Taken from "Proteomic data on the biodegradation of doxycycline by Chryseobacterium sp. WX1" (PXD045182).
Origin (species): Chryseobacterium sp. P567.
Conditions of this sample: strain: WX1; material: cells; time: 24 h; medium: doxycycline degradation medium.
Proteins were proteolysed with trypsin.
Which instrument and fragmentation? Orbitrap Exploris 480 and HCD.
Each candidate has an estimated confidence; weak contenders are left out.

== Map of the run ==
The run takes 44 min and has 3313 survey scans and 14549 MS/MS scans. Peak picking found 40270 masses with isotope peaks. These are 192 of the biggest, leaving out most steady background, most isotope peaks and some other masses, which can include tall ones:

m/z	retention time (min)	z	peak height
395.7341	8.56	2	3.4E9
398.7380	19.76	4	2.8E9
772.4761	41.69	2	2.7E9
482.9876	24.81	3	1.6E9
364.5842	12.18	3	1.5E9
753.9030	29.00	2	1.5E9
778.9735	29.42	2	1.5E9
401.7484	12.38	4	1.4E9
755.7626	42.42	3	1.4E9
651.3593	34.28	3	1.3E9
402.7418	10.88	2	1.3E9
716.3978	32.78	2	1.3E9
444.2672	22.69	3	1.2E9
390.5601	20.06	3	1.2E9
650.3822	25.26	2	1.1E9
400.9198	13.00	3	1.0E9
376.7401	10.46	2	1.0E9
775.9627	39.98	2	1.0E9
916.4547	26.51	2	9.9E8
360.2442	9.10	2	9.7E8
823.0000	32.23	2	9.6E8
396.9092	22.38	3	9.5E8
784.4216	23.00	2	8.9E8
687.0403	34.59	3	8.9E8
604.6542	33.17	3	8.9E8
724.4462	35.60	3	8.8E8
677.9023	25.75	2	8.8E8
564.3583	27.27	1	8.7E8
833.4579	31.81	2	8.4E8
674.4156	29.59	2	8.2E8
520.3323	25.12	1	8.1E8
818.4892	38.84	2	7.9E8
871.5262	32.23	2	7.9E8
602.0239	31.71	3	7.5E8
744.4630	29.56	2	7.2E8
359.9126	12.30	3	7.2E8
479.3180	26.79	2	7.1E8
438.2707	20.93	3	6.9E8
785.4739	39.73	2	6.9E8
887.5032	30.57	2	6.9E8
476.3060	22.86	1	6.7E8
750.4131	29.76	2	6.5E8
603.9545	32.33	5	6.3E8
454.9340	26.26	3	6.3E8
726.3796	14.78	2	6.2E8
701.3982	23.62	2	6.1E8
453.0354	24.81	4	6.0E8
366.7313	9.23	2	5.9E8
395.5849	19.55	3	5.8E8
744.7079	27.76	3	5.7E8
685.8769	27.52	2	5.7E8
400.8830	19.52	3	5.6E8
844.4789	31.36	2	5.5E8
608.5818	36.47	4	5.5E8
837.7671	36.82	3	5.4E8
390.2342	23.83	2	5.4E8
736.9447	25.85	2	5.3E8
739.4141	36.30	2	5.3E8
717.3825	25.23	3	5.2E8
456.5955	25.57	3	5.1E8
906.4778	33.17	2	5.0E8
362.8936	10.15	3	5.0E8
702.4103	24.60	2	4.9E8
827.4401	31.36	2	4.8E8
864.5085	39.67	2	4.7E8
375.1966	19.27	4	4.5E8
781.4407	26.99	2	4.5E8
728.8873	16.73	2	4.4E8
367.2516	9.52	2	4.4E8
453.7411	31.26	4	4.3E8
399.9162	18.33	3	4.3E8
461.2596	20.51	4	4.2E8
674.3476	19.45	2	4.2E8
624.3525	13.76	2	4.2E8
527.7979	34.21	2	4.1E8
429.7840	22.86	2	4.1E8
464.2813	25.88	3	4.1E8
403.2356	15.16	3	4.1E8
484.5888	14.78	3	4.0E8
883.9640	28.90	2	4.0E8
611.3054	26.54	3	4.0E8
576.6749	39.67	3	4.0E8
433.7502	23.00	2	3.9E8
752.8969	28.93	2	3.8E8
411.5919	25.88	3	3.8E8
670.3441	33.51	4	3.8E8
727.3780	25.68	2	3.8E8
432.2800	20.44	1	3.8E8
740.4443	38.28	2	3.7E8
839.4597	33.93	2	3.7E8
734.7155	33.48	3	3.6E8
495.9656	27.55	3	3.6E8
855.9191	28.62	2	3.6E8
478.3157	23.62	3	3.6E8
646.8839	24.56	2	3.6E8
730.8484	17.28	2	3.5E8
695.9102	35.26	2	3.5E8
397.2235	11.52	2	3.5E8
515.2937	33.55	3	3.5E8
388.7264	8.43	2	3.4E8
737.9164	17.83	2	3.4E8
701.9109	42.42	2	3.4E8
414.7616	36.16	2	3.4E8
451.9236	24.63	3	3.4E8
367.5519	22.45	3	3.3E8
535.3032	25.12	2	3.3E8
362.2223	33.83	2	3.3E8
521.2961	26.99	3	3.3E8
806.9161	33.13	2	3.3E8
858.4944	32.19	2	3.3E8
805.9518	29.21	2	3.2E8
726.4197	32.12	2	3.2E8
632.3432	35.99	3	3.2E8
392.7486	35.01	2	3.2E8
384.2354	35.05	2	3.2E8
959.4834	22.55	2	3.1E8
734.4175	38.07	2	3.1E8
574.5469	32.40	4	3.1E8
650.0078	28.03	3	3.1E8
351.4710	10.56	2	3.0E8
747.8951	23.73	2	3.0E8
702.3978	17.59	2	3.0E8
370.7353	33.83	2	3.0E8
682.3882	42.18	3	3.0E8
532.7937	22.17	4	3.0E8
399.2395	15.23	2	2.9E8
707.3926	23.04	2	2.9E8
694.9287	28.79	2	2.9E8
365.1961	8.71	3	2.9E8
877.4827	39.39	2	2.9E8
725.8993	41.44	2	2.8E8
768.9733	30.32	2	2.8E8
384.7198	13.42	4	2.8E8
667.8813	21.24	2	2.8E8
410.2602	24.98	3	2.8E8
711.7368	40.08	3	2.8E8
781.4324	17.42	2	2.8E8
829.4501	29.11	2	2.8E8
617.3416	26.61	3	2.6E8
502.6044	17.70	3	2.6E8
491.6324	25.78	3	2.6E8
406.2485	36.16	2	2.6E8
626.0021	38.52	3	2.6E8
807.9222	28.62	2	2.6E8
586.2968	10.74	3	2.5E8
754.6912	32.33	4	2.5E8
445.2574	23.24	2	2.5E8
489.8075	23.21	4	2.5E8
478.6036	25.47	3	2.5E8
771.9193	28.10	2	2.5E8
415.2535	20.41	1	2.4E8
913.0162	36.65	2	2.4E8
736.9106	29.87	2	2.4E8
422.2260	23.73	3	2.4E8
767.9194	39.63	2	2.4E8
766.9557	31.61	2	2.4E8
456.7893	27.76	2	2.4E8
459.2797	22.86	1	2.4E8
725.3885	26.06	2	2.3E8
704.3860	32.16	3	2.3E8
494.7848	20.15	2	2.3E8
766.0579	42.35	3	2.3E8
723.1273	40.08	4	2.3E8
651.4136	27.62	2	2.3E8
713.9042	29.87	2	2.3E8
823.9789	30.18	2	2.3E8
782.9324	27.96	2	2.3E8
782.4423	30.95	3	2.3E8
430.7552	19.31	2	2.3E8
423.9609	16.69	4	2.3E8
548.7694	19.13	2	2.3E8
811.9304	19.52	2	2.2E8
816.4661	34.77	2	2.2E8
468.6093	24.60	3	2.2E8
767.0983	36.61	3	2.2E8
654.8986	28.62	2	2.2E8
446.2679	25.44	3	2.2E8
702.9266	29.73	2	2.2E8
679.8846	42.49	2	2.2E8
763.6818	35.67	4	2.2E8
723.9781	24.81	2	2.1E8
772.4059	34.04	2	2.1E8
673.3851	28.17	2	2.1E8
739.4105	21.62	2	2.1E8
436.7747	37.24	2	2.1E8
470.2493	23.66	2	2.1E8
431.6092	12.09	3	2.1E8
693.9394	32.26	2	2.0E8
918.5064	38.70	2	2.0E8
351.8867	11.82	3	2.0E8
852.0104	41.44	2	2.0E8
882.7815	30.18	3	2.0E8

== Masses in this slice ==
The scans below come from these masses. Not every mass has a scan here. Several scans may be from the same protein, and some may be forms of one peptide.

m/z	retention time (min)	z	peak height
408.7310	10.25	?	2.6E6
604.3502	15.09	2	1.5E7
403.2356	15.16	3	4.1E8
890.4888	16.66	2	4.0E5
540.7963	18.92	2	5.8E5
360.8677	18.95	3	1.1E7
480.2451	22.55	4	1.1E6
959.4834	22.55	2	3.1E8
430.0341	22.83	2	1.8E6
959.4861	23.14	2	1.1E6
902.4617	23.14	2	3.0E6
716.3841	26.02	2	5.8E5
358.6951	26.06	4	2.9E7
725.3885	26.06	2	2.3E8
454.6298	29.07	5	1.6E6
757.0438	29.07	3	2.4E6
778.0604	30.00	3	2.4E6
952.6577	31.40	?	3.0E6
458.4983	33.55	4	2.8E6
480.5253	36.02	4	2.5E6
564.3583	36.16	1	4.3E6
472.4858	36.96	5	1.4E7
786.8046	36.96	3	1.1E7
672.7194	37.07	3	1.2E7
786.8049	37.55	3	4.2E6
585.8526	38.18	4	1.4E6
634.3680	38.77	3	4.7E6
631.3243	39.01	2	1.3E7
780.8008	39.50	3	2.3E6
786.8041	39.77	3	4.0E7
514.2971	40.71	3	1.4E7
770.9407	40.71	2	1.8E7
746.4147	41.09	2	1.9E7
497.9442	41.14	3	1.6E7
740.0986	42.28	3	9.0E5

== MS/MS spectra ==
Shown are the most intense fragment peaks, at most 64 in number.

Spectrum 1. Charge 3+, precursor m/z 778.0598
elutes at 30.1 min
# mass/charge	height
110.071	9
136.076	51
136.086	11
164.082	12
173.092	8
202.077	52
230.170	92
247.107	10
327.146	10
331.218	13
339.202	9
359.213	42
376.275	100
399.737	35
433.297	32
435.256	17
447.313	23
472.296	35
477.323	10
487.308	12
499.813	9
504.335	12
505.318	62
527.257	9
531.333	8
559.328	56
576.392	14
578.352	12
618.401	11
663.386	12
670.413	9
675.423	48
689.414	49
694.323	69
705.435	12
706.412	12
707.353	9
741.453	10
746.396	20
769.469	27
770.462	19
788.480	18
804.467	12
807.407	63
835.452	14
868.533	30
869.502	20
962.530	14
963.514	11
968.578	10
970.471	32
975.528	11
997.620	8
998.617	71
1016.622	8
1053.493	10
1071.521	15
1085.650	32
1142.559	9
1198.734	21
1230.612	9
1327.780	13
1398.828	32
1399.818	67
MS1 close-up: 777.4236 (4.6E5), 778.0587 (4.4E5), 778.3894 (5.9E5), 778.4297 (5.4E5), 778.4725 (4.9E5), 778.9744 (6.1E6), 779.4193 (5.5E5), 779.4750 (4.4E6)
Marked peaks:
376.275  y1
505.318  y2
618.401  y3
675.423  y4
804.467  y5
975.528  y7
359.213  b1
694.323  b4
807.407  b5
970.471  b6
1071.521  b7
1142.559  b8
487.308  y2-H2O
331.218  a1
136.076  imm(Y)
230.170  whole tag
Proposed sequence: [TMT6plex]-EGYDIYTATNGNEGIEK[TMT6plex]
Estimated confidence: secure
Also possible: -
Looks chimeric with: [TMT6plex]-ELSPLVGQQK[TMT6plex] (2+), giving b2 472.296, y2 504.335, b3 559.328, y4 689.414, b5 769.469, y5 788.480, b6 868.533, y7 998.617, y8 1085.650, y9 1198.734

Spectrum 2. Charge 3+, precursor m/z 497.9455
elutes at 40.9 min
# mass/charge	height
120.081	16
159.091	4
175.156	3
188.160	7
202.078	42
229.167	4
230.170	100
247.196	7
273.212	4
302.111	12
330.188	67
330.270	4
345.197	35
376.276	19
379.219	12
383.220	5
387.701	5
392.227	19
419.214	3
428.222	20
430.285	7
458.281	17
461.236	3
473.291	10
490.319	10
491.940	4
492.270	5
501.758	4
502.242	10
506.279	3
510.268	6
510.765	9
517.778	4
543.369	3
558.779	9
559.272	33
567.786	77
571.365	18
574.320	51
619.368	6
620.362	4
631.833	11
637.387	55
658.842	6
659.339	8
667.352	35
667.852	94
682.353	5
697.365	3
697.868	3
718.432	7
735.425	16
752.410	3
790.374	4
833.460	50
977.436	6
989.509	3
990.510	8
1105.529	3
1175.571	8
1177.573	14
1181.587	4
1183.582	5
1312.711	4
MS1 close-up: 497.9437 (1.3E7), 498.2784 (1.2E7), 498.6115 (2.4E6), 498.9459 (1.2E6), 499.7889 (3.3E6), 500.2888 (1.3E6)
Marked peaks:
376.276  y1
490.319  y2
637.387  y3
387.701  y4 2+
461.236  y5 2+
517.778  y6 2+
574.320  y7 2+
345.197  b1
458.281  b2
571.365  b3
718.432  b4
473.291  y2-NH3
620.362  y3-NH3
430.285  a2
543.369  a3
491.940  prec-H2O 3+
492.270  prec-NH3 3+
120.081  imm(F)
230.170  whole tag
Proposed sequence: [TMT6plex]-DILFDFNK[TMT6plex] + a sodium ion in place of a proton (+21.982 Da) (site open)
Estimated confidence: probable
Also possible: -

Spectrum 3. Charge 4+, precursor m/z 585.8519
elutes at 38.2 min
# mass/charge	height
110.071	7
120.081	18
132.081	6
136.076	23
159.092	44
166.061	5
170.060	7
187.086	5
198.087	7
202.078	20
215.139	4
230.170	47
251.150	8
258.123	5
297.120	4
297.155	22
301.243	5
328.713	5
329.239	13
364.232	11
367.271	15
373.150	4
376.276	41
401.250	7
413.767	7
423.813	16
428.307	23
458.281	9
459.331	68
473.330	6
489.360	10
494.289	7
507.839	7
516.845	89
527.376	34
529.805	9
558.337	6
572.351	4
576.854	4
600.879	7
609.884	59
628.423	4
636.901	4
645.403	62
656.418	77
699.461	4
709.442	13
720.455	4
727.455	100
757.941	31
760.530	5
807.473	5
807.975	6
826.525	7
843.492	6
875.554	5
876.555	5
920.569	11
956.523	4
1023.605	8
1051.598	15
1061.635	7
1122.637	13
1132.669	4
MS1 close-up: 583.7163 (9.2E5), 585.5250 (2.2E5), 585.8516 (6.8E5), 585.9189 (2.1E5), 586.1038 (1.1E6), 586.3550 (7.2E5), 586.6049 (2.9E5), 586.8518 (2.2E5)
Marked peaks:
376.276  y1
367.271  y2 2+
423.813  y3 2+
459.331  y4 2+
516.845  y5 2+
609.884  y6 2+
645.403  y7 2+
757.941  y10 2+
807.473  y11 2+
329.239  b1
428.307  b2
527.376  b3
656.418  b4
727.455  b5
826.525  b6
1051.598  b9
1122.637  b10
507.839  y5-H2O 2+
600.879  y6-H2O 2+
301.243  a1
628.423  a4
699.461  a5
1023.605  a9
258.123  internal AW
297.120  internal N[Ammonia-loss]GAA
373.150  internal AWD
159.092  imm(W)
230.170  whole tag
807.975  y11 2+ iso1
Proposed sequence: [TMT6plex]-VVVEAVN[Ammonia-loss]GAAWDALK[TMT6plex]K[TMT6plex]
Estimated confidence: favoured
Also possible: -

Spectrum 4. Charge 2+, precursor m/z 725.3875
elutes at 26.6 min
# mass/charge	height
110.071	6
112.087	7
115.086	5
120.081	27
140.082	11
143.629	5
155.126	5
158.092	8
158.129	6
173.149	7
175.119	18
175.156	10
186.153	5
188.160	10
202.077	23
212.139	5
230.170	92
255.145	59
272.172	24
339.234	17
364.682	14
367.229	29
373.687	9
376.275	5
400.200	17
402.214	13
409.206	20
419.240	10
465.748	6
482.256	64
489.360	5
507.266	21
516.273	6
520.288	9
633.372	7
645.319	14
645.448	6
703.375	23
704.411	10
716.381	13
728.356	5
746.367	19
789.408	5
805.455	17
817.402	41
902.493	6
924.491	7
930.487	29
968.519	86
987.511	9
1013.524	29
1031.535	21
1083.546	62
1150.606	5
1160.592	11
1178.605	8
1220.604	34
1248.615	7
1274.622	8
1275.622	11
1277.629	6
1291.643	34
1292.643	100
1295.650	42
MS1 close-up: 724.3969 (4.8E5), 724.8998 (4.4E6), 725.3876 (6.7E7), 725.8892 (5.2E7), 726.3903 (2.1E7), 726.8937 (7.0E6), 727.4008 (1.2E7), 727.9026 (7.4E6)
Marked peaks:
175.119  y1
272.172  y2
419.240  y3
520.288  y4
633.372  y5
704.411  y6
805.455  y7
968.519  y8
1083.546  y9
367.229  b1
482.256  b2
645.319  b3
746.367  b4
817.402  b5
409.206  b5 2+
930.487  b6
465.748  b6 2+
1031.535  b7
516.273  b7 2+
1178.605  b8
158.092  y1-NH3
255.145  y2-NH3
402.214  y3-NH3
728.356  b4-H2O
400.200  b5-H2O 2+
1013.524  b7-H2O
507.266  b7-H2O 2+
1160.592  b8-H2O
339.234  a1
789.408  a5
902.493  a6
1150.606  a8
716.381  prec-H2O 2+
110.071  imm(H)
112.087  imm(R-NH3)
120.081  imm(F)
230.170  whole tag
Proposed sequence: [TMT6plex]-HDYTALTFPR
Estimated confidence: secure
Also possible: -

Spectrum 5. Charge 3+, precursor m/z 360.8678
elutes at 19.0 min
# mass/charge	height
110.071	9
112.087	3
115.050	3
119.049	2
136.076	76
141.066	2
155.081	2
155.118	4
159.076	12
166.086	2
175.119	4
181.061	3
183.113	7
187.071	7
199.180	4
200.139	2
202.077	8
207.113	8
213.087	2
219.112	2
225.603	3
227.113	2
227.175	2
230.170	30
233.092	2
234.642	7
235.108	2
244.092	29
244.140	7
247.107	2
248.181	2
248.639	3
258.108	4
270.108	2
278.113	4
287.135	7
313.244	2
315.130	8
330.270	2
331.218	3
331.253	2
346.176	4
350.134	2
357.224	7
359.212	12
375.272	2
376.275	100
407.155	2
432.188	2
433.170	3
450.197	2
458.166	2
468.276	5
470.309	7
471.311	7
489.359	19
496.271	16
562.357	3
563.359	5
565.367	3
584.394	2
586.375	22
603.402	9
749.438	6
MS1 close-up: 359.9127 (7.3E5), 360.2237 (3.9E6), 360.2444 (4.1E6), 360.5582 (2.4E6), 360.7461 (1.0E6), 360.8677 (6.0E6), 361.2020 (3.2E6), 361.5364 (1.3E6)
Marked peaks:
376.275  y1
489.359  y2
603.402  y3
244.092  b3
315.130  b4
586.375  y3-NH3
749.438  y4-NH3
287.135  a4
159.076  internal AD-CO
187.071  internal AD
207.113  internal AY-CO
235.108  internal AY
258.108  internal ADA
278.113  internal YN
350.134  internal DAY
136.076  imm(Y)
230.170  whole tag
Proposed sequence: GADAYNLK[TMT6plex]
Estimated confidence: secure
Also possible: -

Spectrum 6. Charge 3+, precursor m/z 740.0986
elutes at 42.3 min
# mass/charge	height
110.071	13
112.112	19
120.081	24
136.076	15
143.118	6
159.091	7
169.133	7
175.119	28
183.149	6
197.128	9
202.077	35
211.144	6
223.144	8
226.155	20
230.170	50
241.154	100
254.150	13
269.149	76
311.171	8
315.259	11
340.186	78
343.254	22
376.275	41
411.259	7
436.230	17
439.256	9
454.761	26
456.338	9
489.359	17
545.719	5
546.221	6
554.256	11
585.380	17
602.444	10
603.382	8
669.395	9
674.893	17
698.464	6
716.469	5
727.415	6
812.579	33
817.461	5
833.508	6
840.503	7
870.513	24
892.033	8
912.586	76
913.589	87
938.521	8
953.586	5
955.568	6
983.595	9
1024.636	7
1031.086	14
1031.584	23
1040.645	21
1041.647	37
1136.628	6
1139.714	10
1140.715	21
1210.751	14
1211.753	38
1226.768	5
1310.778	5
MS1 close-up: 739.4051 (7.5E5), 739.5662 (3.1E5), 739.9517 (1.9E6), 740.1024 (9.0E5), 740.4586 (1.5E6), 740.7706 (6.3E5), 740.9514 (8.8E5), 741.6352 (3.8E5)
Marked peaks:
175.119  y1
436.230  y3
454.761  y5 2+
1136.628  y7
674.893  y9 2+
817.461  y12 2+
938.521  y14 2+
343.254  b1
456.338  b2
585.380  b3
698.464  b4
870.513  b6
983.595  b7
1310.778  b10
892.033  b12 2+
315.259  a1
120.081  imm(F)
230.170  whole tag
Proposed sequence: [TMT6plex]-LIEIGDLVIDK[TMT6plex]DNFR
Estimated confidence: secure
Also possible: -

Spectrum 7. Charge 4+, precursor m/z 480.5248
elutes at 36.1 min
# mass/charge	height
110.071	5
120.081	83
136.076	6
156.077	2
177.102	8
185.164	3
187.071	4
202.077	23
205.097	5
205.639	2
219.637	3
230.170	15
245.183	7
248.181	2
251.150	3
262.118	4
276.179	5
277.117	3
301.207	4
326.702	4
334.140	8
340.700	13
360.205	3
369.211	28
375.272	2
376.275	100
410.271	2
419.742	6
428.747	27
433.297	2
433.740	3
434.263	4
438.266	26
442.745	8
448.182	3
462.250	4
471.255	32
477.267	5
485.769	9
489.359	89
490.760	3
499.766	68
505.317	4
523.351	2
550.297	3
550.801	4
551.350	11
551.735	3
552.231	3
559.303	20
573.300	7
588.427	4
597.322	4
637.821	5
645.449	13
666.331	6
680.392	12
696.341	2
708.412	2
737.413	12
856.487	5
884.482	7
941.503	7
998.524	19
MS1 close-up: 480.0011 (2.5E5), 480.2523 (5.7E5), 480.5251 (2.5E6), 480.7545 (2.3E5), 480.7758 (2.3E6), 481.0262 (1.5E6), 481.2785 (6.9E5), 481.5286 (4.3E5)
Marked peaks:
376.275  y1
489.359  y2
245.183  y2 2+
588.427  y3
645.449  y4
301.207  b1
438.266  b2
219.637  b2 2+
551.350  b3
276.179  b3 2+
680.392  b4
340.700  b4 2+
737.413  b5
369.211  b5 2+
884.482  b6
442.745  b6 2+
941.503  b7
471.255  b7 2+
998.524  b8
499.766  b8 2+
573.300  b9 2+
637.821  b10 2+
666.331  b11 2+
360.205  b5-H2O 2+
433.740  b6-H2O 2+
462.250  b7-H2O 2+
490.760  b8-H2O 2+
410.271  a2
523.351  a3
856.487  a6
177.102  internal GF-CO
187.071  internal EG
205.097  internal GF
251.150  internal HL
262.118  internal GFG
277.117  internal FE
334.140  internal EGF
110.071  imm(H)
120.081  imm(F)
230.170  whole tag
Proposed sequence: [TMT6plex]-AHLEGFGGFEGVIK[TMT6plex]
Estimated confidence: secure
Also possible: -

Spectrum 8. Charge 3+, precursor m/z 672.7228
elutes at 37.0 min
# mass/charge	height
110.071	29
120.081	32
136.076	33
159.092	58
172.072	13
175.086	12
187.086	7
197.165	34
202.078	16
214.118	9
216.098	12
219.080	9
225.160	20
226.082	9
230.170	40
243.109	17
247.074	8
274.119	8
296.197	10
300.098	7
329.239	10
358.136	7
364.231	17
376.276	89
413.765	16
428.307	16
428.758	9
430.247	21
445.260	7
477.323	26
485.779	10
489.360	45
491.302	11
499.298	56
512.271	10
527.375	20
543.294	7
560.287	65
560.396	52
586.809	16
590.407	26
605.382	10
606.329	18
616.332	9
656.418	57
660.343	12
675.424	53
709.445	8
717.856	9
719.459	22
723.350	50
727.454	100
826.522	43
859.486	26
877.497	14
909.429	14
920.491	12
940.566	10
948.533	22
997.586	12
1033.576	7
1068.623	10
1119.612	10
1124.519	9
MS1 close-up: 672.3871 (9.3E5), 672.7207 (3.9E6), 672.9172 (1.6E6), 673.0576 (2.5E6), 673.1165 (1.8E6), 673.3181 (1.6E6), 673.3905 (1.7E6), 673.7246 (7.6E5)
Marked peaks:
376.276  y1
489.360  y2
560.396  y3
675.424  y4
877.497  y5
948.533  y6
329.239  b1
428.307  b2
527.375  b3
656.418  b4
727.454  b5
826.522  b6
940.566  b7
997.586  b8
1068.623  b9
859.486  y5-H2O
430.247  y5-H2O 2+
709.445  b5-H2O
172.072  internal NG
214.118  internal VN
243.109  internal NGA
274.119  internal AW[Oxidation]
159.092  imm(W)
230.170  whole tag
Proposed sequence: [TMT6plex]-VVVEAVNGAAW[Oxidation]DALK[TMT6plex]
Estimated confidence: probable
Also possible: -

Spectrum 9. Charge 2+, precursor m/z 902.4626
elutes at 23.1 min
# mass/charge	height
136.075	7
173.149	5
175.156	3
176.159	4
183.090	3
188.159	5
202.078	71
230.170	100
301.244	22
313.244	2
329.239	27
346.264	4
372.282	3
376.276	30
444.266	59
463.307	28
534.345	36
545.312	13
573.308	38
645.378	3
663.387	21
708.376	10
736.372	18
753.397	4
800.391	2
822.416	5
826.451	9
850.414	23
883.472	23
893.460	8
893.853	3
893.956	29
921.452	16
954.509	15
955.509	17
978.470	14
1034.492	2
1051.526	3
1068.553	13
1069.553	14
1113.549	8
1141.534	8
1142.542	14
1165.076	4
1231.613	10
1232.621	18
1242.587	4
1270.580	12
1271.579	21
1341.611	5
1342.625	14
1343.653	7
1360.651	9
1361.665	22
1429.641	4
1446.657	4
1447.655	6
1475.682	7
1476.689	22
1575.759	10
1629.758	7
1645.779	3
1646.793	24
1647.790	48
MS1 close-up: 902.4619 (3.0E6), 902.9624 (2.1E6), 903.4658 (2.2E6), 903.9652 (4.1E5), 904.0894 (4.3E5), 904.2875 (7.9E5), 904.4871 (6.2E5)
Marked peaks:
376.276  y1
463.307  y2
534.345  y3
663.387  y4
826.451  y5
883.472  y6
954.509  y7
1068.553  y8
1231.613  y9
1360.651  y10
1475.682  y11
329.239  b1
444.266  b2
573.308  b3
736.372  b4
850.414  b5
921.452  b6
978.470  b7
1141.534  b8
1270.580  b9
1341.611  b10
645.378  y4-H2O
1051.526  y8-NH3
301.244  a1
545.312  a3
708.376  a4
822.416  a5
1242.587  a9
893.460  prec-H2O 2+
893.956  prec-NH3 2+
136.075  imm(Y)
230.170  whole tag
955.509  y7 iso1
1069.553  y8 iso1
Proposed sequence: [TMT6plex]-VDEYNAGYEASK[TMT6plex]
Estimated confidence: secure
Also possible: -

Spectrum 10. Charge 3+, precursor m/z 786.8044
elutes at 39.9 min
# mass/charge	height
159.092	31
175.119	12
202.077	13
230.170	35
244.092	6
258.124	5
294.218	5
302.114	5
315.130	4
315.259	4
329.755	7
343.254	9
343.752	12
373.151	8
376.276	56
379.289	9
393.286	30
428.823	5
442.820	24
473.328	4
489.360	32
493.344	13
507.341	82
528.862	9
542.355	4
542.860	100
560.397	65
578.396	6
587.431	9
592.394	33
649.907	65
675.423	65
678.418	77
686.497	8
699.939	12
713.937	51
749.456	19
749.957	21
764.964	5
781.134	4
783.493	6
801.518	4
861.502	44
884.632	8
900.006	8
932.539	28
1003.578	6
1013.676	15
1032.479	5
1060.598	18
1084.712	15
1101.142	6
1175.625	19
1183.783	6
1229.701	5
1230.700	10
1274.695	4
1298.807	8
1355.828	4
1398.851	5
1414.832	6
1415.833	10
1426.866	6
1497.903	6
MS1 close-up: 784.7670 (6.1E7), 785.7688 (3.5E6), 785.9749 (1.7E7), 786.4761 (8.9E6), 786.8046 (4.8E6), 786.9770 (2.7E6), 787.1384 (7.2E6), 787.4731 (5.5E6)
Compared with scan 8, the neutral mass is about 342.24 Da heavier. The peaks in common include scan 8's y1, y2, y3 and y4.
Marked peaks:
376.276  y1
489.360  y2
560.397  y3
675.423  y4
861.502  y5
932.539  y6
1003.578  y7
1060.598  y8
1175.625  y9
1274.695  y10
587.431  b1
294.218  b1 2+
686.497  b2
343.752  b2 2+
393.286  b3 2+
884.632  b4
442.820  b4 2+
1013.676  b5
507.341  b5 2+
1084.712  b6
542.860  b6 2+
1183.783  b7
592.394  b7 2+
1298.807  b8
649.907  b8 2+
1355.828  b9
678.418  b9 2+
1426.866  b10
713.937  b10 2+
1497.903  b11
749.456  b11 2+
900.006  b13 2+
781.134  prec-NH3 3+
244.092  internal N[Deamidated]GA
258.124  internal AW
302.114  internal WD
315.130  internal N[Deamidated]GAA
373.151  internal AWD
159.092  imm(W)
230.170  whole tag
749.957  b11 2+ iso1
Proposed sequence: [TMT6plex]-K[TMT6plex]VVVEAVN[Deamidated]GAAWDALK[TMT6plex]
Estimated confidence: secure
Also possible: -

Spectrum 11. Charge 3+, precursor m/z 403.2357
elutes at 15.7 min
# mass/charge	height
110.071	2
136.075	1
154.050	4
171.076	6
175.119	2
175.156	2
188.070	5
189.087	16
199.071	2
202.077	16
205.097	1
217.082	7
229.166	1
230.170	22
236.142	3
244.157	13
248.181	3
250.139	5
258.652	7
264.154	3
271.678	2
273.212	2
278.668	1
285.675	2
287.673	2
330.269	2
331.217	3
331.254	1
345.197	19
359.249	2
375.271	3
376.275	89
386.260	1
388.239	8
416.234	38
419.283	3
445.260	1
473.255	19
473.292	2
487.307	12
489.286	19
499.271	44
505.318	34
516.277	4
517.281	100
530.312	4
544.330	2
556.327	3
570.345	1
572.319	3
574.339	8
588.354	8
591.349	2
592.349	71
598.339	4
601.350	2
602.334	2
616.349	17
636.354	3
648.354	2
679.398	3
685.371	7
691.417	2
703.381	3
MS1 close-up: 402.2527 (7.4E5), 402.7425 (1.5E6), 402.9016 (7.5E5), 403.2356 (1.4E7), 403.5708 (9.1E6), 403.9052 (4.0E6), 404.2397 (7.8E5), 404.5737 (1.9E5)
Marked peaks:
376.275  y1
505.318  y2
592.349  y3
691.417  y4
345.197  b1
416.234  b2
517.281  b3
616.349  b4
703.381  b5
359.249  y1-NH3
487.307  y2-H2O
244.157  y2-H2O 2+
574.339  y3-H2O
287.673  y3-H2O 2+
499.271  b3-H2O
598.339  b4-H2O
685.371  b5-H2O
388.239  a2
489.286  a3
588.354  a4
189.087  internal SE-CO
199.071  internal SE-H2O
217.082  internal SE
230.170  whole tag
Proposed sequence: [TMT6plex]-DATVSEK[TMT6plex]
Estimated confidence: probable
Also possible: -

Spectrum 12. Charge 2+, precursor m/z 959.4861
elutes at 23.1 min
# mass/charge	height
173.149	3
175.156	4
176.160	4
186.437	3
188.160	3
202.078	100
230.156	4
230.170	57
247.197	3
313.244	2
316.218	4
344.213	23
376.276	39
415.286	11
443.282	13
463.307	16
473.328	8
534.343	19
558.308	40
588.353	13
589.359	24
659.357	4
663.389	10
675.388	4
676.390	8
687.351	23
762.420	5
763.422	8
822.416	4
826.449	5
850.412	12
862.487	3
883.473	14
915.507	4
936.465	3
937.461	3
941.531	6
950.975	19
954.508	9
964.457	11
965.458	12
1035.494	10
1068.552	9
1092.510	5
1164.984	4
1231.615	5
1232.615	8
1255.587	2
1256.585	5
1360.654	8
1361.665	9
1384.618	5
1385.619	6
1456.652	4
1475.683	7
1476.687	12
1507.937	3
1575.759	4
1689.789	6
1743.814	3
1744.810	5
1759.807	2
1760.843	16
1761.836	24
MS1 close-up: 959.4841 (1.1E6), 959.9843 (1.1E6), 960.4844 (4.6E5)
Relative to scan 9, the neutral mass is about 114.05 Da heavier. Shared peaks include scan 9's y4, y5, y6, y7, y8, y9, y10 and y11. Moved by the same mass: scan 9's b1 to 443.282 (b2 here), b2 to 558.308 (b3 here), b3 to 687.351 (b4 here), b4 to 850.412 (b5 here), b5 to 964.457 (b6 here).
Marked peaks:
376.276  y1
463.307  y2
534.343  y3
663.389  y4
826.449  y5
883.473  y6
954.508  y7
1068.552  y8
1231.615  y9
1360.654  y10
1475.683  y11
344.213  b1
443.282  b2
558.308  b3
687.351  b4
850.412  b5
964.457  b6
1035.494  b7
1092.510  b8
1255.587  b9
1384.618  b10
316.218  a1
415.286  a2
659.357  a4
822.416  a5
936.465  a6
950.975  prec-NH3 2+
230.170  whole tag
937.461  a6 iso1
965.458  b6 iso1
1361.665  y10 iso1
1385.619  b10 iso1
Proposed sequence: [TMT6plex]-NVDEYNAGYEASK[TMT6plex]
Estimated confidence: secure
Also possible: -

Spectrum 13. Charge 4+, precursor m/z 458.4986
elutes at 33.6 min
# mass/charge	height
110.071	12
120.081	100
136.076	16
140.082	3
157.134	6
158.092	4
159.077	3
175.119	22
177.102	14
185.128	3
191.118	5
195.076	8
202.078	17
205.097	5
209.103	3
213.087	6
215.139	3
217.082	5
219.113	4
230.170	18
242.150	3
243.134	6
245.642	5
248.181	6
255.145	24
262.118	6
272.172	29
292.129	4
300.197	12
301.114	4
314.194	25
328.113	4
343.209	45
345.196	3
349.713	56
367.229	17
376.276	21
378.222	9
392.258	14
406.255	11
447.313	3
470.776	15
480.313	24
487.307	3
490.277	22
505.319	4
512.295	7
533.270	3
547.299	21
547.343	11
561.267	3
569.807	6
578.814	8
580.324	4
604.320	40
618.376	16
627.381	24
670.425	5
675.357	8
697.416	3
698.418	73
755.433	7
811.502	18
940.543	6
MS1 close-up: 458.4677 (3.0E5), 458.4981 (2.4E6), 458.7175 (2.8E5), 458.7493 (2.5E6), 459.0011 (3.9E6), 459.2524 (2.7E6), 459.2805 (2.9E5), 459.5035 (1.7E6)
Marked peaks:
175.119  y1
272.172  y2
343.209  y3
490.277  y4
245.642  y4 2+
547.299  y5
604.320  y6
675.357  y7
367.229  b1
480.313  b2
627.381  b3
314.194  b3 2+
698.418  b4
349.713  b4 2+
811.502  b5
406.255  b5 2+
940.543  b6
470.776  b6 2+
578.814  b8 2+
158.092  y1-NH3
255.145  y2-NH3
512.295  b7-H2O 2+
569.807  b8-H2O 2+
670.425  a4
157.134  internal AI-CO
177.102  internal GF-CO
185.128  internal AI
191.118  internal FA-CO
205.097  internal GF
215.139  internal IE-CO
217.082  internal TD
219.113  internal FA
243.134  internal IE
262.118  internal GGF
301.114  internal DAGG
110.071  imm(H)
120.081  imm(F)
230.170  whole tag
Proposed sequence: [TMT6plex]-HLFAIETDAGGFAPR
Estimated confidence: secure
Also possible: -

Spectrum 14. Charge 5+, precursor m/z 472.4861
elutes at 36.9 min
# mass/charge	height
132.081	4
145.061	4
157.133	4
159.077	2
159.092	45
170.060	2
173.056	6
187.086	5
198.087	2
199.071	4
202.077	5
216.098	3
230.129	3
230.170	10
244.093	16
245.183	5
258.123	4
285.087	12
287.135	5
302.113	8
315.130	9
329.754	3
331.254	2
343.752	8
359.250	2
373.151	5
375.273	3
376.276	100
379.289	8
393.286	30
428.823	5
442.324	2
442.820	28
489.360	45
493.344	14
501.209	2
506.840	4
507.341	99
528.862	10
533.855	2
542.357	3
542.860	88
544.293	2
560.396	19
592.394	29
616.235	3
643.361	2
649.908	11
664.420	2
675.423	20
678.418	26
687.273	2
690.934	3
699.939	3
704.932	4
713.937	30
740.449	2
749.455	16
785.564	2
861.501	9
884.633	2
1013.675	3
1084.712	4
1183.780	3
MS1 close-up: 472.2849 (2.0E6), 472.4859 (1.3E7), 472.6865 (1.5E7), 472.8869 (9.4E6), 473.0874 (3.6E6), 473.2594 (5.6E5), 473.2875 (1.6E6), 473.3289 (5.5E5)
The same neutral mass as scan 10, at another charge, but 3 min earlier. Shared peaks include scan 10's b9 2+, b10 2+, b11 2+, y1, y2, y3, y4 and y5.
Marked peaks:
376.276  y1
489.360  y2
245.183  y2 2+
560.396  y3
675.423  y4
861.501  y5
343.752  b2 2+
785.564  b3
393.286  b3 2+
884.633  b4
442.820  b4 2+
1013.675  b5
507.341  b5 2+
1084.712  b6
542.860  b6 2+
1183.780  b7
592.394  b7 2+
649.908  b8 2+
678.418  b9 2+
713.937  b10 2+
749.455  b11 2+
359.250  y1-NH3
533.855  b6-H2O 2+
704.932  b10-H2O 2+
740.449  b11-H2O 2+
145.061  internal N[Deamidated]G-CO
173.056  internal N[Deamidated]G
230.129  internal AW-CO
244.093  internal N[Deamidated]GA
258.123  internal AW
302.113  internal WD
315.130  internal N[Deamidated]GAA
373.151  internal AWD
159.092  imm(W)
230.170  whole tag
Proposed sequence: [TMT6plex]-K[TMT6plex]VVVEAVN[Deamidated]GAAWDALK[TMT6plex]
Estimated confidence: secure
Also possible: -

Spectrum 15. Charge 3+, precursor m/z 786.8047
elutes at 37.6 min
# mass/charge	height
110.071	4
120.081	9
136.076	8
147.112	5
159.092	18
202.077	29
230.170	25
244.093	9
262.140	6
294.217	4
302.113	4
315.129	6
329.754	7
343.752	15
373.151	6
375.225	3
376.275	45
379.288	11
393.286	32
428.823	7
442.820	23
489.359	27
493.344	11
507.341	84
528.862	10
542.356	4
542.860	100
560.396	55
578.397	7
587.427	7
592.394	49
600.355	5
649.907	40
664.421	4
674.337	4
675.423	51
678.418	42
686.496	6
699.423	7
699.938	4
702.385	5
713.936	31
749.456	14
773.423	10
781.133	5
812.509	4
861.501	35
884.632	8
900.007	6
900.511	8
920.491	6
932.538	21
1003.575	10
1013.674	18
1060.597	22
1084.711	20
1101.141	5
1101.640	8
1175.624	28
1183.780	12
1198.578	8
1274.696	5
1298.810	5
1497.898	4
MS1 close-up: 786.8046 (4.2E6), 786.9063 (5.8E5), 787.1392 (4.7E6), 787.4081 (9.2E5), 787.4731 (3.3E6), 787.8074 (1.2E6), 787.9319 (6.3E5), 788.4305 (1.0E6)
Same precursor as scan 10, but 2 min earlier. The peaks in common include that scan's y3, y4, y5, y6, y7, y8, y9 and y10.
Marked peaks:
376.275  y1
489.359  y2
560.396  y3
675.423  y4
861.501  y5
932.538  y6
1003.575  y7
1060.597  y8
1175.624  y9
1274.696  y10
587.427  b1
294.217  b1 2+
686.496  b2
343.752  b2 2+
393.286  b3 2+
884.632  b4
442.820  b4 2+
1013.674  b5
507.341  b5 2+
1084.711  b6
542.860  b6 2+
1183.780  b7
592.394  b7 2+
1298.810  b8
649.907  b8 2+
678.418  b9 2+
713.936  b10 2+
1497.898  b11
749.456  b11 2+
900.007  b13 2+
781.133  prec-NH3 3+
244.093  internal N[Deamidated]GA
302.113  internal WD
315.129  internal N[Deamidated]GAA
373.151  internal AWD
159.092  imm(W)
230.170  whole tag
900.511  b13 2+ iso1
Proposed sequence: [TMT6plex]-K[TMT6plex]VVVEAVN[Deamidated]GAAWDALK[TMT6plex]
Estimated confidence: secure
Also possible: -

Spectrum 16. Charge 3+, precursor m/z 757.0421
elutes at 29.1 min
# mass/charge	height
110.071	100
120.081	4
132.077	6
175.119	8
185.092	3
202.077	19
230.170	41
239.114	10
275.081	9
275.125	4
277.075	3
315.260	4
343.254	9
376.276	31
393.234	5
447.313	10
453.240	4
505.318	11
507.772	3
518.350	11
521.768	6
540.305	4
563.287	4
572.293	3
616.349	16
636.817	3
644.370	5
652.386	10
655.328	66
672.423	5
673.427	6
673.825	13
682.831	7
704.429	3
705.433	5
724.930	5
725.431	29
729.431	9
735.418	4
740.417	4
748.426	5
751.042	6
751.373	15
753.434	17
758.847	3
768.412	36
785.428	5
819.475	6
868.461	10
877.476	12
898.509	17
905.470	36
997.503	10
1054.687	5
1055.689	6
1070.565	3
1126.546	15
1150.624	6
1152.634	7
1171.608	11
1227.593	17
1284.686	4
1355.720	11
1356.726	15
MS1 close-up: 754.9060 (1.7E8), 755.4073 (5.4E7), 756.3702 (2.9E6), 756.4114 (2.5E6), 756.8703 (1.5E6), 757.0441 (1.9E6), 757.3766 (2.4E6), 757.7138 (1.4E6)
Marked peaks:
376.276  y1
505.318  y2
652.386  y3
753.434  y4
868.461  y5
997.503  y6
1126.546  y7
1227.593  y8
682.831  y9 2+
393.234  b1
540.305  b2
655.328  b3
768.412  b4
905.470  b5
453.240  b5 2+
521.768  b6 2+
572.293  b7 2+
636.817  b8 2+
758.847  b10 2+
735.418  y4-H2O
673.825  y9-H2O 2+
563.287  b7-H2O 2+
740.417  a4
877.476  a5
751.042  prec-H2O 3+
239.114  internal HT
275.125  internal HH
110.071  imm(H)
120.081  imm(F)
230.170  whole tag
751.373  prec-H2O 3+ iso1
Proposed sequence: [TMT6plex]-YFDIHHTEEDTFEK[TMT6plex]
Estimated confidence: secure
Also possible: -

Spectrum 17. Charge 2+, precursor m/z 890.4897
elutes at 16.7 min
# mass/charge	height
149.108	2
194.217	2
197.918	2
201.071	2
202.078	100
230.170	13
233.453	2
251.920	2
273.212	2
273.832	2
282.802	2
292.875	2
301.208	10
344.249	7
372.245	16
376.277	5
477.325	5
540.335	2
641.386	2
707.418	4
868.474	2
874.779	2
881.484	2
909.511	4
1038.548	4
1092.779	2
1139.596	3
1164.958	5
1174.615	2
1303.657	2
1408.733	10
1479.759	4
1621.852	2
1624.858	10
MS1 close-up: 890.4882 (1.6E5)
Marked peaks:
376.277  y1
477.325  y2
707.418  y4
909.511  y6
1038.548  y7
1139.596  y8
1408.733  y11
1479.759  y12
301.208  b1
372.245  b2
540.335  b4
641.386  b5
1174.615  b10
1303.657  b11
273.212  a1
344.249  a2
881.484  prec-H2O 2+
230.170  whole tag
Proposed sequence: [TMT6plex]-AAPATTETTTETK[TMT6plex]
Estimated confidence: secure
Also possible: -

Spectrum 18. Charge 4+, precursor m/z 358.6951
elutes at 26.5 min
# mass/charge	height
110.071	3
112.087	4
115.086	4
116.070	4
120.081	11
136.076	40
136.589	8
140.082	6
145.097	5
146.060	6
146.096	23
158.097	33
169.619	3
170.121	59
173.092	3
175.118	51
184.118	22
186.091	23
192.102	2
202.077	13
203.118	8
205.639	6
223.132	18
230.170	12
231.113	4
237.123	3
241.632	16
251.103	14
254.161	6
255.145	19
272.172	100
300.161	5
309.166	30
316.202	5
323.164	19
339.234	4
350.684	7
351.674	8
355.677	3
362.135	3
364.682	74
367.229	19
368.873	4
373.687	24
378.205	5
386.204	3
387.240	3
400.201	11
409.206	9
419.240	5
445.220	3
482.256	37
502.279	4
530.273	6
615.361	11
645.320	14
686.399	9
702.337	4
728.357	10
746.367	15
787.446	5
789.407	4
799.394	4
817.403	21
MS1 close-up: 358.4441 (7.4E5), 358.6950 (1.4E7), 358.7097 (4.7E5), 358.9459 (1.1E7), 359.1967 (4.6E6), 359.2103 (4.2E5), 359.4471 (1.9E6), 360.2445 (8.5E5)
Relative to scan 4, this peptide measures about 18.01 Da lighter. Shared peaks include that scan's b2, b3, b4, b5, b5 2+, y1, y2 and y3. Shifted by that mass: scan 4's y4 to 502.279, y5 to 615.361, y6 to 686.399, y7 to 787.446.
Marked peaks:
175.118  y1
272.172  y2
136.589  y2 2+
419.240  y3
502.279  y4
615.361  y5
686.399  y6
787.446  y7
367.229  b1
184.118  b1 2+
482.256  b2
241.632  b2 2+
645.320  b3
323.164  b3 2+
746.367  b4
373.687  b4 2+
817.403  b5
409.206  b5 2+
254.161  y2-H2O
255.145  y2-NH3
728.357  b4-H2O
364.682  b4-H2O 2+
799.394  b5-H2O
400.201  b5-H2O 2+
339.234  a1
789.407  a5
145.097  internal TA-CO
173.092  internal TA
203.118  internal T[Dehydrated]F-CO
231.113  internal T[Dehydrated]F
110.071  imm(H)
112.087  imm(R-NH3)
120.081  imm(F)
136.076  imm(Y)
230.170  whole tag
Proposed sequence: [TMT6plex]-HDYTALT[Dehydrated]FPR
Estimated confidence: probable
Also possible: -

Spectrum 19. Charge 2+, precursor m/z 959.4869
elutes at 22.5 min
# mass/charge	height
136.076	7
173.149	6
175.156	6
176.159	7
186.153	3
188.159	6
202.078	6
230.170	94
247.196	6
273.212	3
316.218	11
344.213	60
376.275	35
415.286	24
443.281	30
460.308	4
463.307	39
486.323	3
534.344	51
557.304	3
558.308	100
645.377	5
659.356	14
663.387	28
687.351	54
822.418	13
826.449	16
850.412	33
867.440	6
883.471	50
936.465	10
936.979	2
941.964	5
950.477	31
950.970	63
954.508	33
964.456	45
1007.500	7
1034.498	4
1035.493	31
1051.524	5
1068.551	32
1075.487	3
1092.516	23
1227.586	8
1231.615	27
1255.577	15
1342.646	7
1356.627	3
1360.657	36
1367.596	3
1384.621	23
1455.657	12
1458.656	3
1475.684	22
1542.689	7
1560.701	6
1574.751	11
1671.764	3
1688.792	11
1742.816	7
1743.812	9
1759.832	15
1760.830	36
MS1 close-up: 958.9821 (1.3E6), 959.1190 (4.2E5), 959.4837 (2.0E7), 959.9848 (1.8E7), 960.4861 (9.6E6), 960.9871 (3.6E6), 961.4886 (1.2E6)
The same precursor as scan 12. Shared peaks include scan 12's y4, y5, y6, y7, y8, y9, y10 and y11.
Marked peaks:
376.275  y1
463.307  y2
534.344  y3
663.387  y4
826.449  y5
883.471  y6
954.508  y7
1068.551  y8
1231.615  y9
1360.657  y10
1475.684  y11
1574.751  y12
344.213  b1
443.281  b2
558.308  b3
687.351  b4
850.412  b5
964.456  b6
1035.493  b7
1092.516  b8
1255.577  b9
1384.621  b10
1455.657  b11
1542.689  b12
645.377  y4-H2O
1051.524  y8-NH3
1342.646  y10-H2O
1458.656  y11-NH3
1075.487  b8-NH3
1367.596  b10-NH3
316.218  a1
415.286  a2
659.356  a4
822.418  a5
936.465  a6
1007.500  a7
1227.586  a9
1356.627  a10
950.477  prec-H2O 2+
950.970  prec-NH3 2+
136.076  imm(Y)
230.170  whole tag
Proposed sequence: [TMT6plex]-NVDEYNAGYEASK[TMT6plex]
Estimated confidence: secure
Also possible: -

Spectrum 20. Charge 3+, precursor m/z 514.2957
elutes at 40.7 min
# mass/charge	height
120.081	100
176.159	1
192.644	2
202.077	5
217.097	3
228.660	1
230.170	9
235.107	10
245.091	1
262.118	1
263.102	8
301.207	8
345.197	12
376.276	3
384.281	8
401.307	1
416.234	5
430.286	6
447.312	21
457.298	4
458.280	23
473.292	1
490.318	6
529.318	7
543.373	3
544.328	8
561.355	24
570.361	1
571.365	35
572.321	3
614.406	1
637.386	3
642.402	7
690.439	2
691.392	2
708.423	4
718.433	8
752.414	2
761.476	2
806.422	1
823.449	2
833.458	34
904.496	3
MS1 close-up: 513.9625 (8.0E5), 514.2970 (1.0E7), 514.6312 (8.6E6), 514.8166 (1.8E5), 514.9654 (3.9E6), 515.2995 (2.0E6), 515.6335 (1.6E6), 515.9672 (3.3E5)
Relative to scan 2, the neutral mass is about 49.05 Da heavier. Shared peaks include that scan's b1, b2, b3 and b4.
Marked peaks:
447.312  y2
561.355  y3
708.423  y4
823.449  y5
345.197  b1
458.280  b2
571.365  b3
718.433  b4
833.458  b5
544.328  y3-NH3
691.392  y4-NH3
806.422  y5-NH3
430.286  a2
543.373  a3
690.439  a4
235.107  internal FD-CO
262.118  internal FN
263.102  internal FD
120.081  imm(F)
230.170  whole tag
Proposed sequence: [TMT6plex]-DILFDFNK[TMT6plex]A
Estimated confidence: secure
Also possible: -

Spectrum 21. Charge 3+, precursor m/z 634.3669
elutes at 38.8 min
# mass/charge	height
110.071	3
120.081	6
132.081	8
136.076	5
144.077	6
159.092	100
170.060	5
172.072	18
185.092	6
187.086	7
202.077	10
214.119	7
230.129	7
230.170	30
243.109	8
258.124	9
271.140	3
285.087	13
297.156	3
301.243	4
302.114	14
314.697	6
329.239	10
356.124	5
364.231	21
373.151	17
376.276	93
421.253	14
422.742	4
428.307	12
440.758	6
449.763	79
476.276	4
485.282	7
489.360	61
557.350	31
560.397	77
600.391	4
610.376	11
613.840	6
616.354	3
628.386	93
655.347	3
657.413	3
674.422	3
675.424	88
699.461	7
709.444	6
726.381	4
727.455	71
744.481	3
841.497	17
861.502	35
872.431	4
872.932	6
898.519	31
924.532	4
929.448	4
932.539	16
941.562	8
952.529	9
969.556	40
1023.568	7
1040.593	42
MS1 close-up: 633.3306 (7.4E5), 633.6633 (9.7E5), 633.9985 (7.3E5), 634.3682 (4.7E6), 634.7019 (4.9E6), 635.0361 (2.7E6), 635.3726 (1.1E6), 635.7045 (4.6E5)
Relative to scan 8, this peptide measures about 115.07 Da lighter. The peaks in common include that scan's b1, b2, y1, y2, y3 and y4.
Marked peaks:
376.276  y1
489.360  y2
560.397  y3
675.424  y4
861.502  y5
932.539  y6
329.239  b1
428.307  b2
557.350  b3
628.386  b4
727.455  b5
841.497  b6
898.519  b7
969.556  b8
1040.593  b9
657.413  y4-H2O
422.742  y5-NH3 2+
610.376  b4-H2O
709.444  b5-H2O
952.529  b8-NH3
1023.568  b9-NH3
301.243  a1
600.391  a4
699.461  a5
941.562  a8
144.077  internal NG-CO
172.072  internal NG
214.119  internal VN
230.129  internal AW-CO
243.109  internal NGA
258.124  internal AW
271.140  internal VNG
302.114  internal WD
373.151  internal AWD
159.092  imm(W)
230.170  whole tag
Proposed sequence: [TMT6plex]-VVEAVNGAAWDALK[TMT6plex]
Estimated confidence: secure
Also possible: -

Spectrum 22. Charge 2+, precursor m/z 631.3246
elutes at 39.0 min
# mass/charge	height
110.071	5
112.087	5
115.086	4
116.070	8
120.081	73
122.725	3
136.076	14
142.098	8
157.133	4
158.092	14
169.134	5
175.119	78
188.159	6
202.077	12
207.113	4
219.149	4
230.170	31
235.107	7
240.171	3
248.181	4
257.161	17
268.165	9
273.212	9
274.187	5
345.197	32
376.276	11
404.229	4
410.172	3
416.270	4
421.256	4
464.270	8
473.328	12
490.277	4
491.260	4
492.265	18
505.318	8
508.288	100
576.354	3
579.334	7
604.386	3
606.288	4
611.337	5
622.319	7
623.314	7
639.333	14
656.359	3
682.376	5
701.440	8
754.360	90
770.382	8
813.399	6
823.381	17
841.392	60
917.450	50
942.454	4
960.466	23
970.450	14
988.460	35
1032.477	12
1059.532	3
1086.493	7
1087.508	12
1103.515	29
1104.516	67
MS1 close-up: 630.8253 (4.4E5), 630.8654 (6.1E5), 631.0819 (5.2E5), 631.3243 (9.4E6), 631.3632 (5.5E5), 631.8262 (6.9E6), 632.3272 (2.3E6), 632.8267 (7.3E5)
Marked peaks:
175.119  y1
274.187  y2
421.256  y3
508.288  y4
623.314  y5
770.382  y6
917.450  y7
345.197  b1
492.265  b2
639.333  b3
754.360  b4
841.392  b5
988.460  b6
158.092  y1-NH3
257.161  y2-NH3
404.229  y3-NH3
490.277  y4-H2O
491.260  y4-NH3
606.288  y5-NH3
823.381  b5-H2O
970.450  b6-H2O
464.270  a2
611.337  a3
813.399  a5
960.466  a6
622.319  prec-H2O 2+
207.113  internal SF-CO
235.107  internal SF
410.172  internal FFD
112.087  imm(R-NH3)
120.081  imm(F)
230.170  whole tag
Proposed sequence: [TMT6plex]-DFFDSFVR
Estimated confidence: secure
Also possible: -

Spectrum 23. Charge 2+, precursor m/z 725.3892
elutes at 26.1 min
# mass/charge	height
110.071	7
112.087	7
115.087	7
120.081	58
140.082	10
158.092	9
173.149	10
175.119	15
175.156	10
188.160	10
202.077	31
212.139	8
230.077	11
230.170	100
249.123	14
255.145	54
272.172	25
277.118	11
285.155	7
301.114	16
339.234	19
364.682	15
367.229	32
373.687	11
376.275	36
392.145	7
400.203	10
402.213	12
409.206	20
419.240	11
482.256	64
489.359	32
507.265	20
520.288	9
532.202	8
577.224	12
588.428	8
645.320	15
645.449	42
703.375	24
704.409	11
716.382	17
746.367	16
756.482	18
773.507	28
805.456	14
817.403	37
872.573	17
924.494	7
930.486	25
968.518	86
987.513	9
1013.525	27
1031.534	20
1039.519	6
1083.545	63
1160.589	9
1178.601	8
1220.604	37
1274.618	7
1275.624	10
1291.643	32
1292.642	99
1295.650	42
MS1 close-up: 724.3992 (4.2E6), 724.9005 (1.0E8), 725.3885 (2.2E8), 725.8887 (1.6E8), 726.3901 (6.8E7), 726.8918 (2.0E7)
The same precursor as scan 4. Shared peaks include scan 4's y1, y2, y3, y4, y6, y7, y8 and y9.
Marked peaks:
175.119  y1
272.172  y2
419.240  y3
520.288  y4
704.409  y6
805.456  y7
968.518  y8
1083.545  y9
367.229  b1
482.256  b2
645.320  b3
746.367  b4
817.403  b5
409.206  b5 2+
930.486  b6
1031.534  b7
1178.601  b8
158.092  y1-NH3
255.145  y2-NH3
402.213  y3-NH3
400.203  b5-H2O 2+
1013.525  b7-H2O
507.265  b7-H2O 2+
1160.589  b8-H2O
339.234  a1
716.382  prec-H2O 2+
249.123  internal TF
110.071  imm(H)
112.087  imm(R-NH3)
120.081  imm(F)
230.170  whole tag
Proposed sequence: [TMT6plex]-HDYTALTFPR
Estimated confidence: secure
Also possible: -

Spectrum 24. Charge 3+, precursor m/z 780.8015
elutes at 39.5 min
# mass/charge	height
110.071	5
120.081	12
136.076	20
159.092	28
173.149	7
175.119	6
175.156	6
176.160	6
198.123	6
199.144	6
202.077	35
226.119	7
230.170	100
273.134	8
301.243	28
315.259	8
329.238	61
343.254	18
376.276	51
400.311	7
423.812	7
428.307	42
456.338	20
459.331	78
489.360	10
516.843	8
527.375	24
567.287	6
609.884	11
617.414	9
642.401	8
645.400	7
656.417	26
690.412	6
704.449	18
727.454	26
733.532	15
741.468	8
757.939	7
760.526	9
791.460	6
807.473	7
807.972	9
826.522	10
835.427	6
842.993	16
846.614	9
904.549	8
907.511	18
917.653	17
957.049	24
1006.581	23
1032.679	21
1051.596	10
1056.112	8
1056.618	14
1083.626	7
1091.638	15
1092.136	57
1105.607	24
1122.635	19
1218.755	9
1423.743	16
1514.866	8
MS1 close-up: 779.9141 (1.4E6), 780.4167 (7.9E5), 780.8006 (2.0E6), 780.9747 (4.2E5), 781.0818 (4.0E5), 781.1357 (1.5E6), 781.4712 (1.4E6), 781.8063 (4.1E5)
Compared with scan 21, the neutral mass is about 439.30 Da heavier. The peaks in common include that scan's b1, b2 and y1.
Marked peaks:
376.276  y1
733.532  y2
846.614  y3
423.812  y3 2+
917.653  y4
459.331  y4 2+
1032.679  y5
516.843  y5 2+
1218.755  y6
609.884  y6 2+
645.400  y7 2+
1514.866  y10
757.939  y10 2+
807.473  y11 2+
842.993  y12 2+
907.511  y13 2+
957.049  y14 2+
1006.581  y15 2+
329.238  b1
428.307  b2
527.375  b3
656.417  b4
727.454  b5
826.522  b6
1051.596  b9
1122.635  b10
1423.743  b12
1105.607  b10-NH3
301.243  a1
400.311  a2
199.144  internal VV
159.092  imm(W)
230.170  whole tag
807.972  y11 2+ iso1
Proposed sequence: [TMT6plex]-VVVEAVN[Ammonia-loss]GAAWDALK[TMT6plex]K[TMT6plex]
Estimated confidence: favoured
Also possible: -

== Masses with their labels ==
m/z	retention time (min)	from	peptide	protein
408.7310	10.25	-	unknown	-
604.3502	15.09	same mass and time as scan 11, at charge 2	[TMT6plex]-DATVSEK[TMT6plex]	OmpA family protein (A0A411DNB2)
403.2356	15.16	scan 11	[TMT6plex]-DATVSEK[TMT6plex]	OmpA family protein (A0A411DNB2)
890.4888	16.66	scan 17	[TMT6plex]-AAPATTETTTETK[TMT6plex]	Cytochrome c (A0A411DRL5)
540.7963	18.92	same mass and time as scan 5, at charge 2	GADAYNLK[TMT6plex]	OmpA family protein (A0A411DNB2)
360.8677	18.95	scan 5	GADAYNLK[TMT6plex]	OmpA family protein (A0A411DNB2)
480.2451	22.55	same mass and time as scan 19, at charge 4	[TMT6plex]-NVDEYNAGYEASK[TMT6plex]	Cytochrome c (A0A411DRL5)
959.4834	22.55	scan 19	[TMT6plex]-NVDEYNAGYEASK[TMT6plex]	Cytochrome c (A0A411DRL5)
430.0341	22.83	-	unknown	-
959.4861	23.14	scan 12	[TMT6plex]-NVDEYNAGYEASK[TMT6plex]	Cytochrome c (A0A411DRL5)
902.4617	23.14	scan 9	[TMT6plex]-VDEYNAGYEASK[TMT6plex]	Cytochrome c (A0A411DRL5)
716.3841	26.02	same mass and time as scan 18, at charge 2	[TMT6plex]-HDYTALT[Dehydrated]FPR	OmpA family protein (A0A411DNB2)
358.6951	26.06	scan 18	[TMT6plex]-HDYTALT[Dehydrated]FPR	OmpA family protein (A0A411DNB2)
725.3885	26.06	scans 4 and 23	[TMT6plex]-HDYTALTFPR	OmpA family protein (A0A411DNB2)
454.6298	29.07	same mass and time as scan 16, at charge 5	[TMT6plex]-YFDIHHTEEDTFEK[TMT6plex]	Carboxypeptidase Q (A0A411DT47)
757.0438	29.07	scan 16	[TMT6plex]-YFDIHHTEEDTFEK[TMT6plex]	Carboxypeptidase Q (A0A411DT47)
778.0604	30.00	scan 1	[TMT6plex]-EGYDIYTATNGNEGIEK[TMT6plex]	Phosphate regulon transcriptional regulatory protein PhoB (A0A0N0ZUJ8)
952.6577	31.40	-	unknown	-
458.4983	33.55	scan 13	[TMT6plex]-HLFAIETDAGGFAPR	Carboxypeptidase Q (A0A411DT47)
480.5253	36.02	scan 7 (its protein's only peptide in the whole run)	[TMT6plex]-AHLEGFGGFEGVIK[TMT6plex]	murF (rests on one peptide)
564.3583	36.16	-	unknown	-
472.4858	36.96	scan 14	[TMT6plex]-K[TMT6plex]VVVEAVN[Deamidated]GAAWDALK[TMT6plex]	OmpA family protein (A0A411DNB2)
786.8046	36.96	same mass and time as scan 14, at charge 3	[TMT6plex]-K[TMT6plex]VVVEAVN[Deamidated]GAAWDALK[TMT6plex]	OmpA family protein (A0A411DNB2)
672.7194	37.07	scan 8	[TMT6plex]-VVVEAVNGAAW[Oxidation]DALK[TMT6plex]	OmpA family protein (A0A411DNB2)
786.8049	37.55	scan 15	[TMT6plex]-K[TMT6plex]VVVEAVN[Deamidated]GAAWDALK[TMT6plex]	OmpA family protein (A0A411DNB2)
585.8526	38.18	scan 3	[TMT6plex]-VVVEAVN[Ammonia-loss]GAAWDALK[TMT6plex]K[TMT6plex] (uncertain)	OmpA family protein (A0A411DNB2), if the peptide is right
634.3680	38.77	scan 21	[TMT6plex]-VVEAVNGAAWDALK[TMT6plex]	OmpA family protein (A0A411DNB2)
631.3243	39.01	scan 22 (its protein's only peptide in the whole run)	[TMT6plex]-DFFDSFVR	Lysophospholipid acyltransferase family protein (A0A1Z3W3I6) (rests on one peptide)
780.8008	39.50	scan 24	[TMT6plex]-VVVEAVN[Ammonia-loss]GAAWDALK[TMT6plex]K[TMT6plex] (uncertain)	OmpA family protein (A0A411DNB2), if the peptide is right
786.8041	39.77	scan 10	[TMT6plex]-K[TMT6plex]VVVEAVN[Deamidated]GAAWDALK[TMT6plex]	OmpA family protein (A0A411DNB2)
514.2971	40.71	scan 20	[TMT6plex]-DILFDFNK[TMT6plex]A	OmpA family protein (A0A411DNB2)
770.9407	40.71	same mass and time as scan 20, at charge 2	[TMT6plex]-DILFDFNK[TMT6plex]A	OmpA family protein (A0A411DNB2)
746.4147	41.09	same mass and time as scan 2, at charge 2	[TMT6plex]-DILFDFNK[TMT6plex] and a sodium ion in place of a proton (+21.982 Da), position not fixed by the fragments	OmpA family protein (A0A411DNB2)
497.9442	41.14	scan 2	[TMT6plex]-DILFDFNK[TMT6plex] plus a sodium ion in place of a proton (+21.982 Da), site not determined	OmpA family protein (A0A411DNB2)
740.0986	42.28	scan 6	[TMT6plex]-LIEIGDLVIDK[TMT6plex]DNFR	Phosphate regulon transcriptional regulatory protein PhoB (A0A0N0ZUJ8)

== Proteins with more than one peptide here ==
- Scans 1 and 6: 2 peptides of Phosphate regulon transcriptional regulatory protein PhoB (AOB46_20710, A0A0N0ZUJ8, Chryseobacterium indologenes). These scans cover residues 26-42 and 133-147 of its 225 residues.
- Scans 2, 4, 5, 8, 10, 11, 14, 15, 18, 20, 21 and 23: 8 peptides of OmpA family protein (EU348_11990, A0A411DNB2, Chryseobacterium indologenes). These scans cover residues 142-151, 358-366, 401-408, 440-446 and 457-472 of its 503 residues. Scans 3 and 24 may belong here too.
- Scans 9, 12, 17 and 19: 3 peptides of Cytochrome c (EU348_18240, A0A411DRL5, Chryseobacterium indologenes). These scans cover residues 94-106 and 216-228 of its 229 residues.
- Scans 13 and 16: 2 peptides of Carboxypeptidase Q (EU348_21250, A0A411DT47, Chryseobacterium indologenes). These scans cover residues 343-357 and 415-428 of its 452 residues.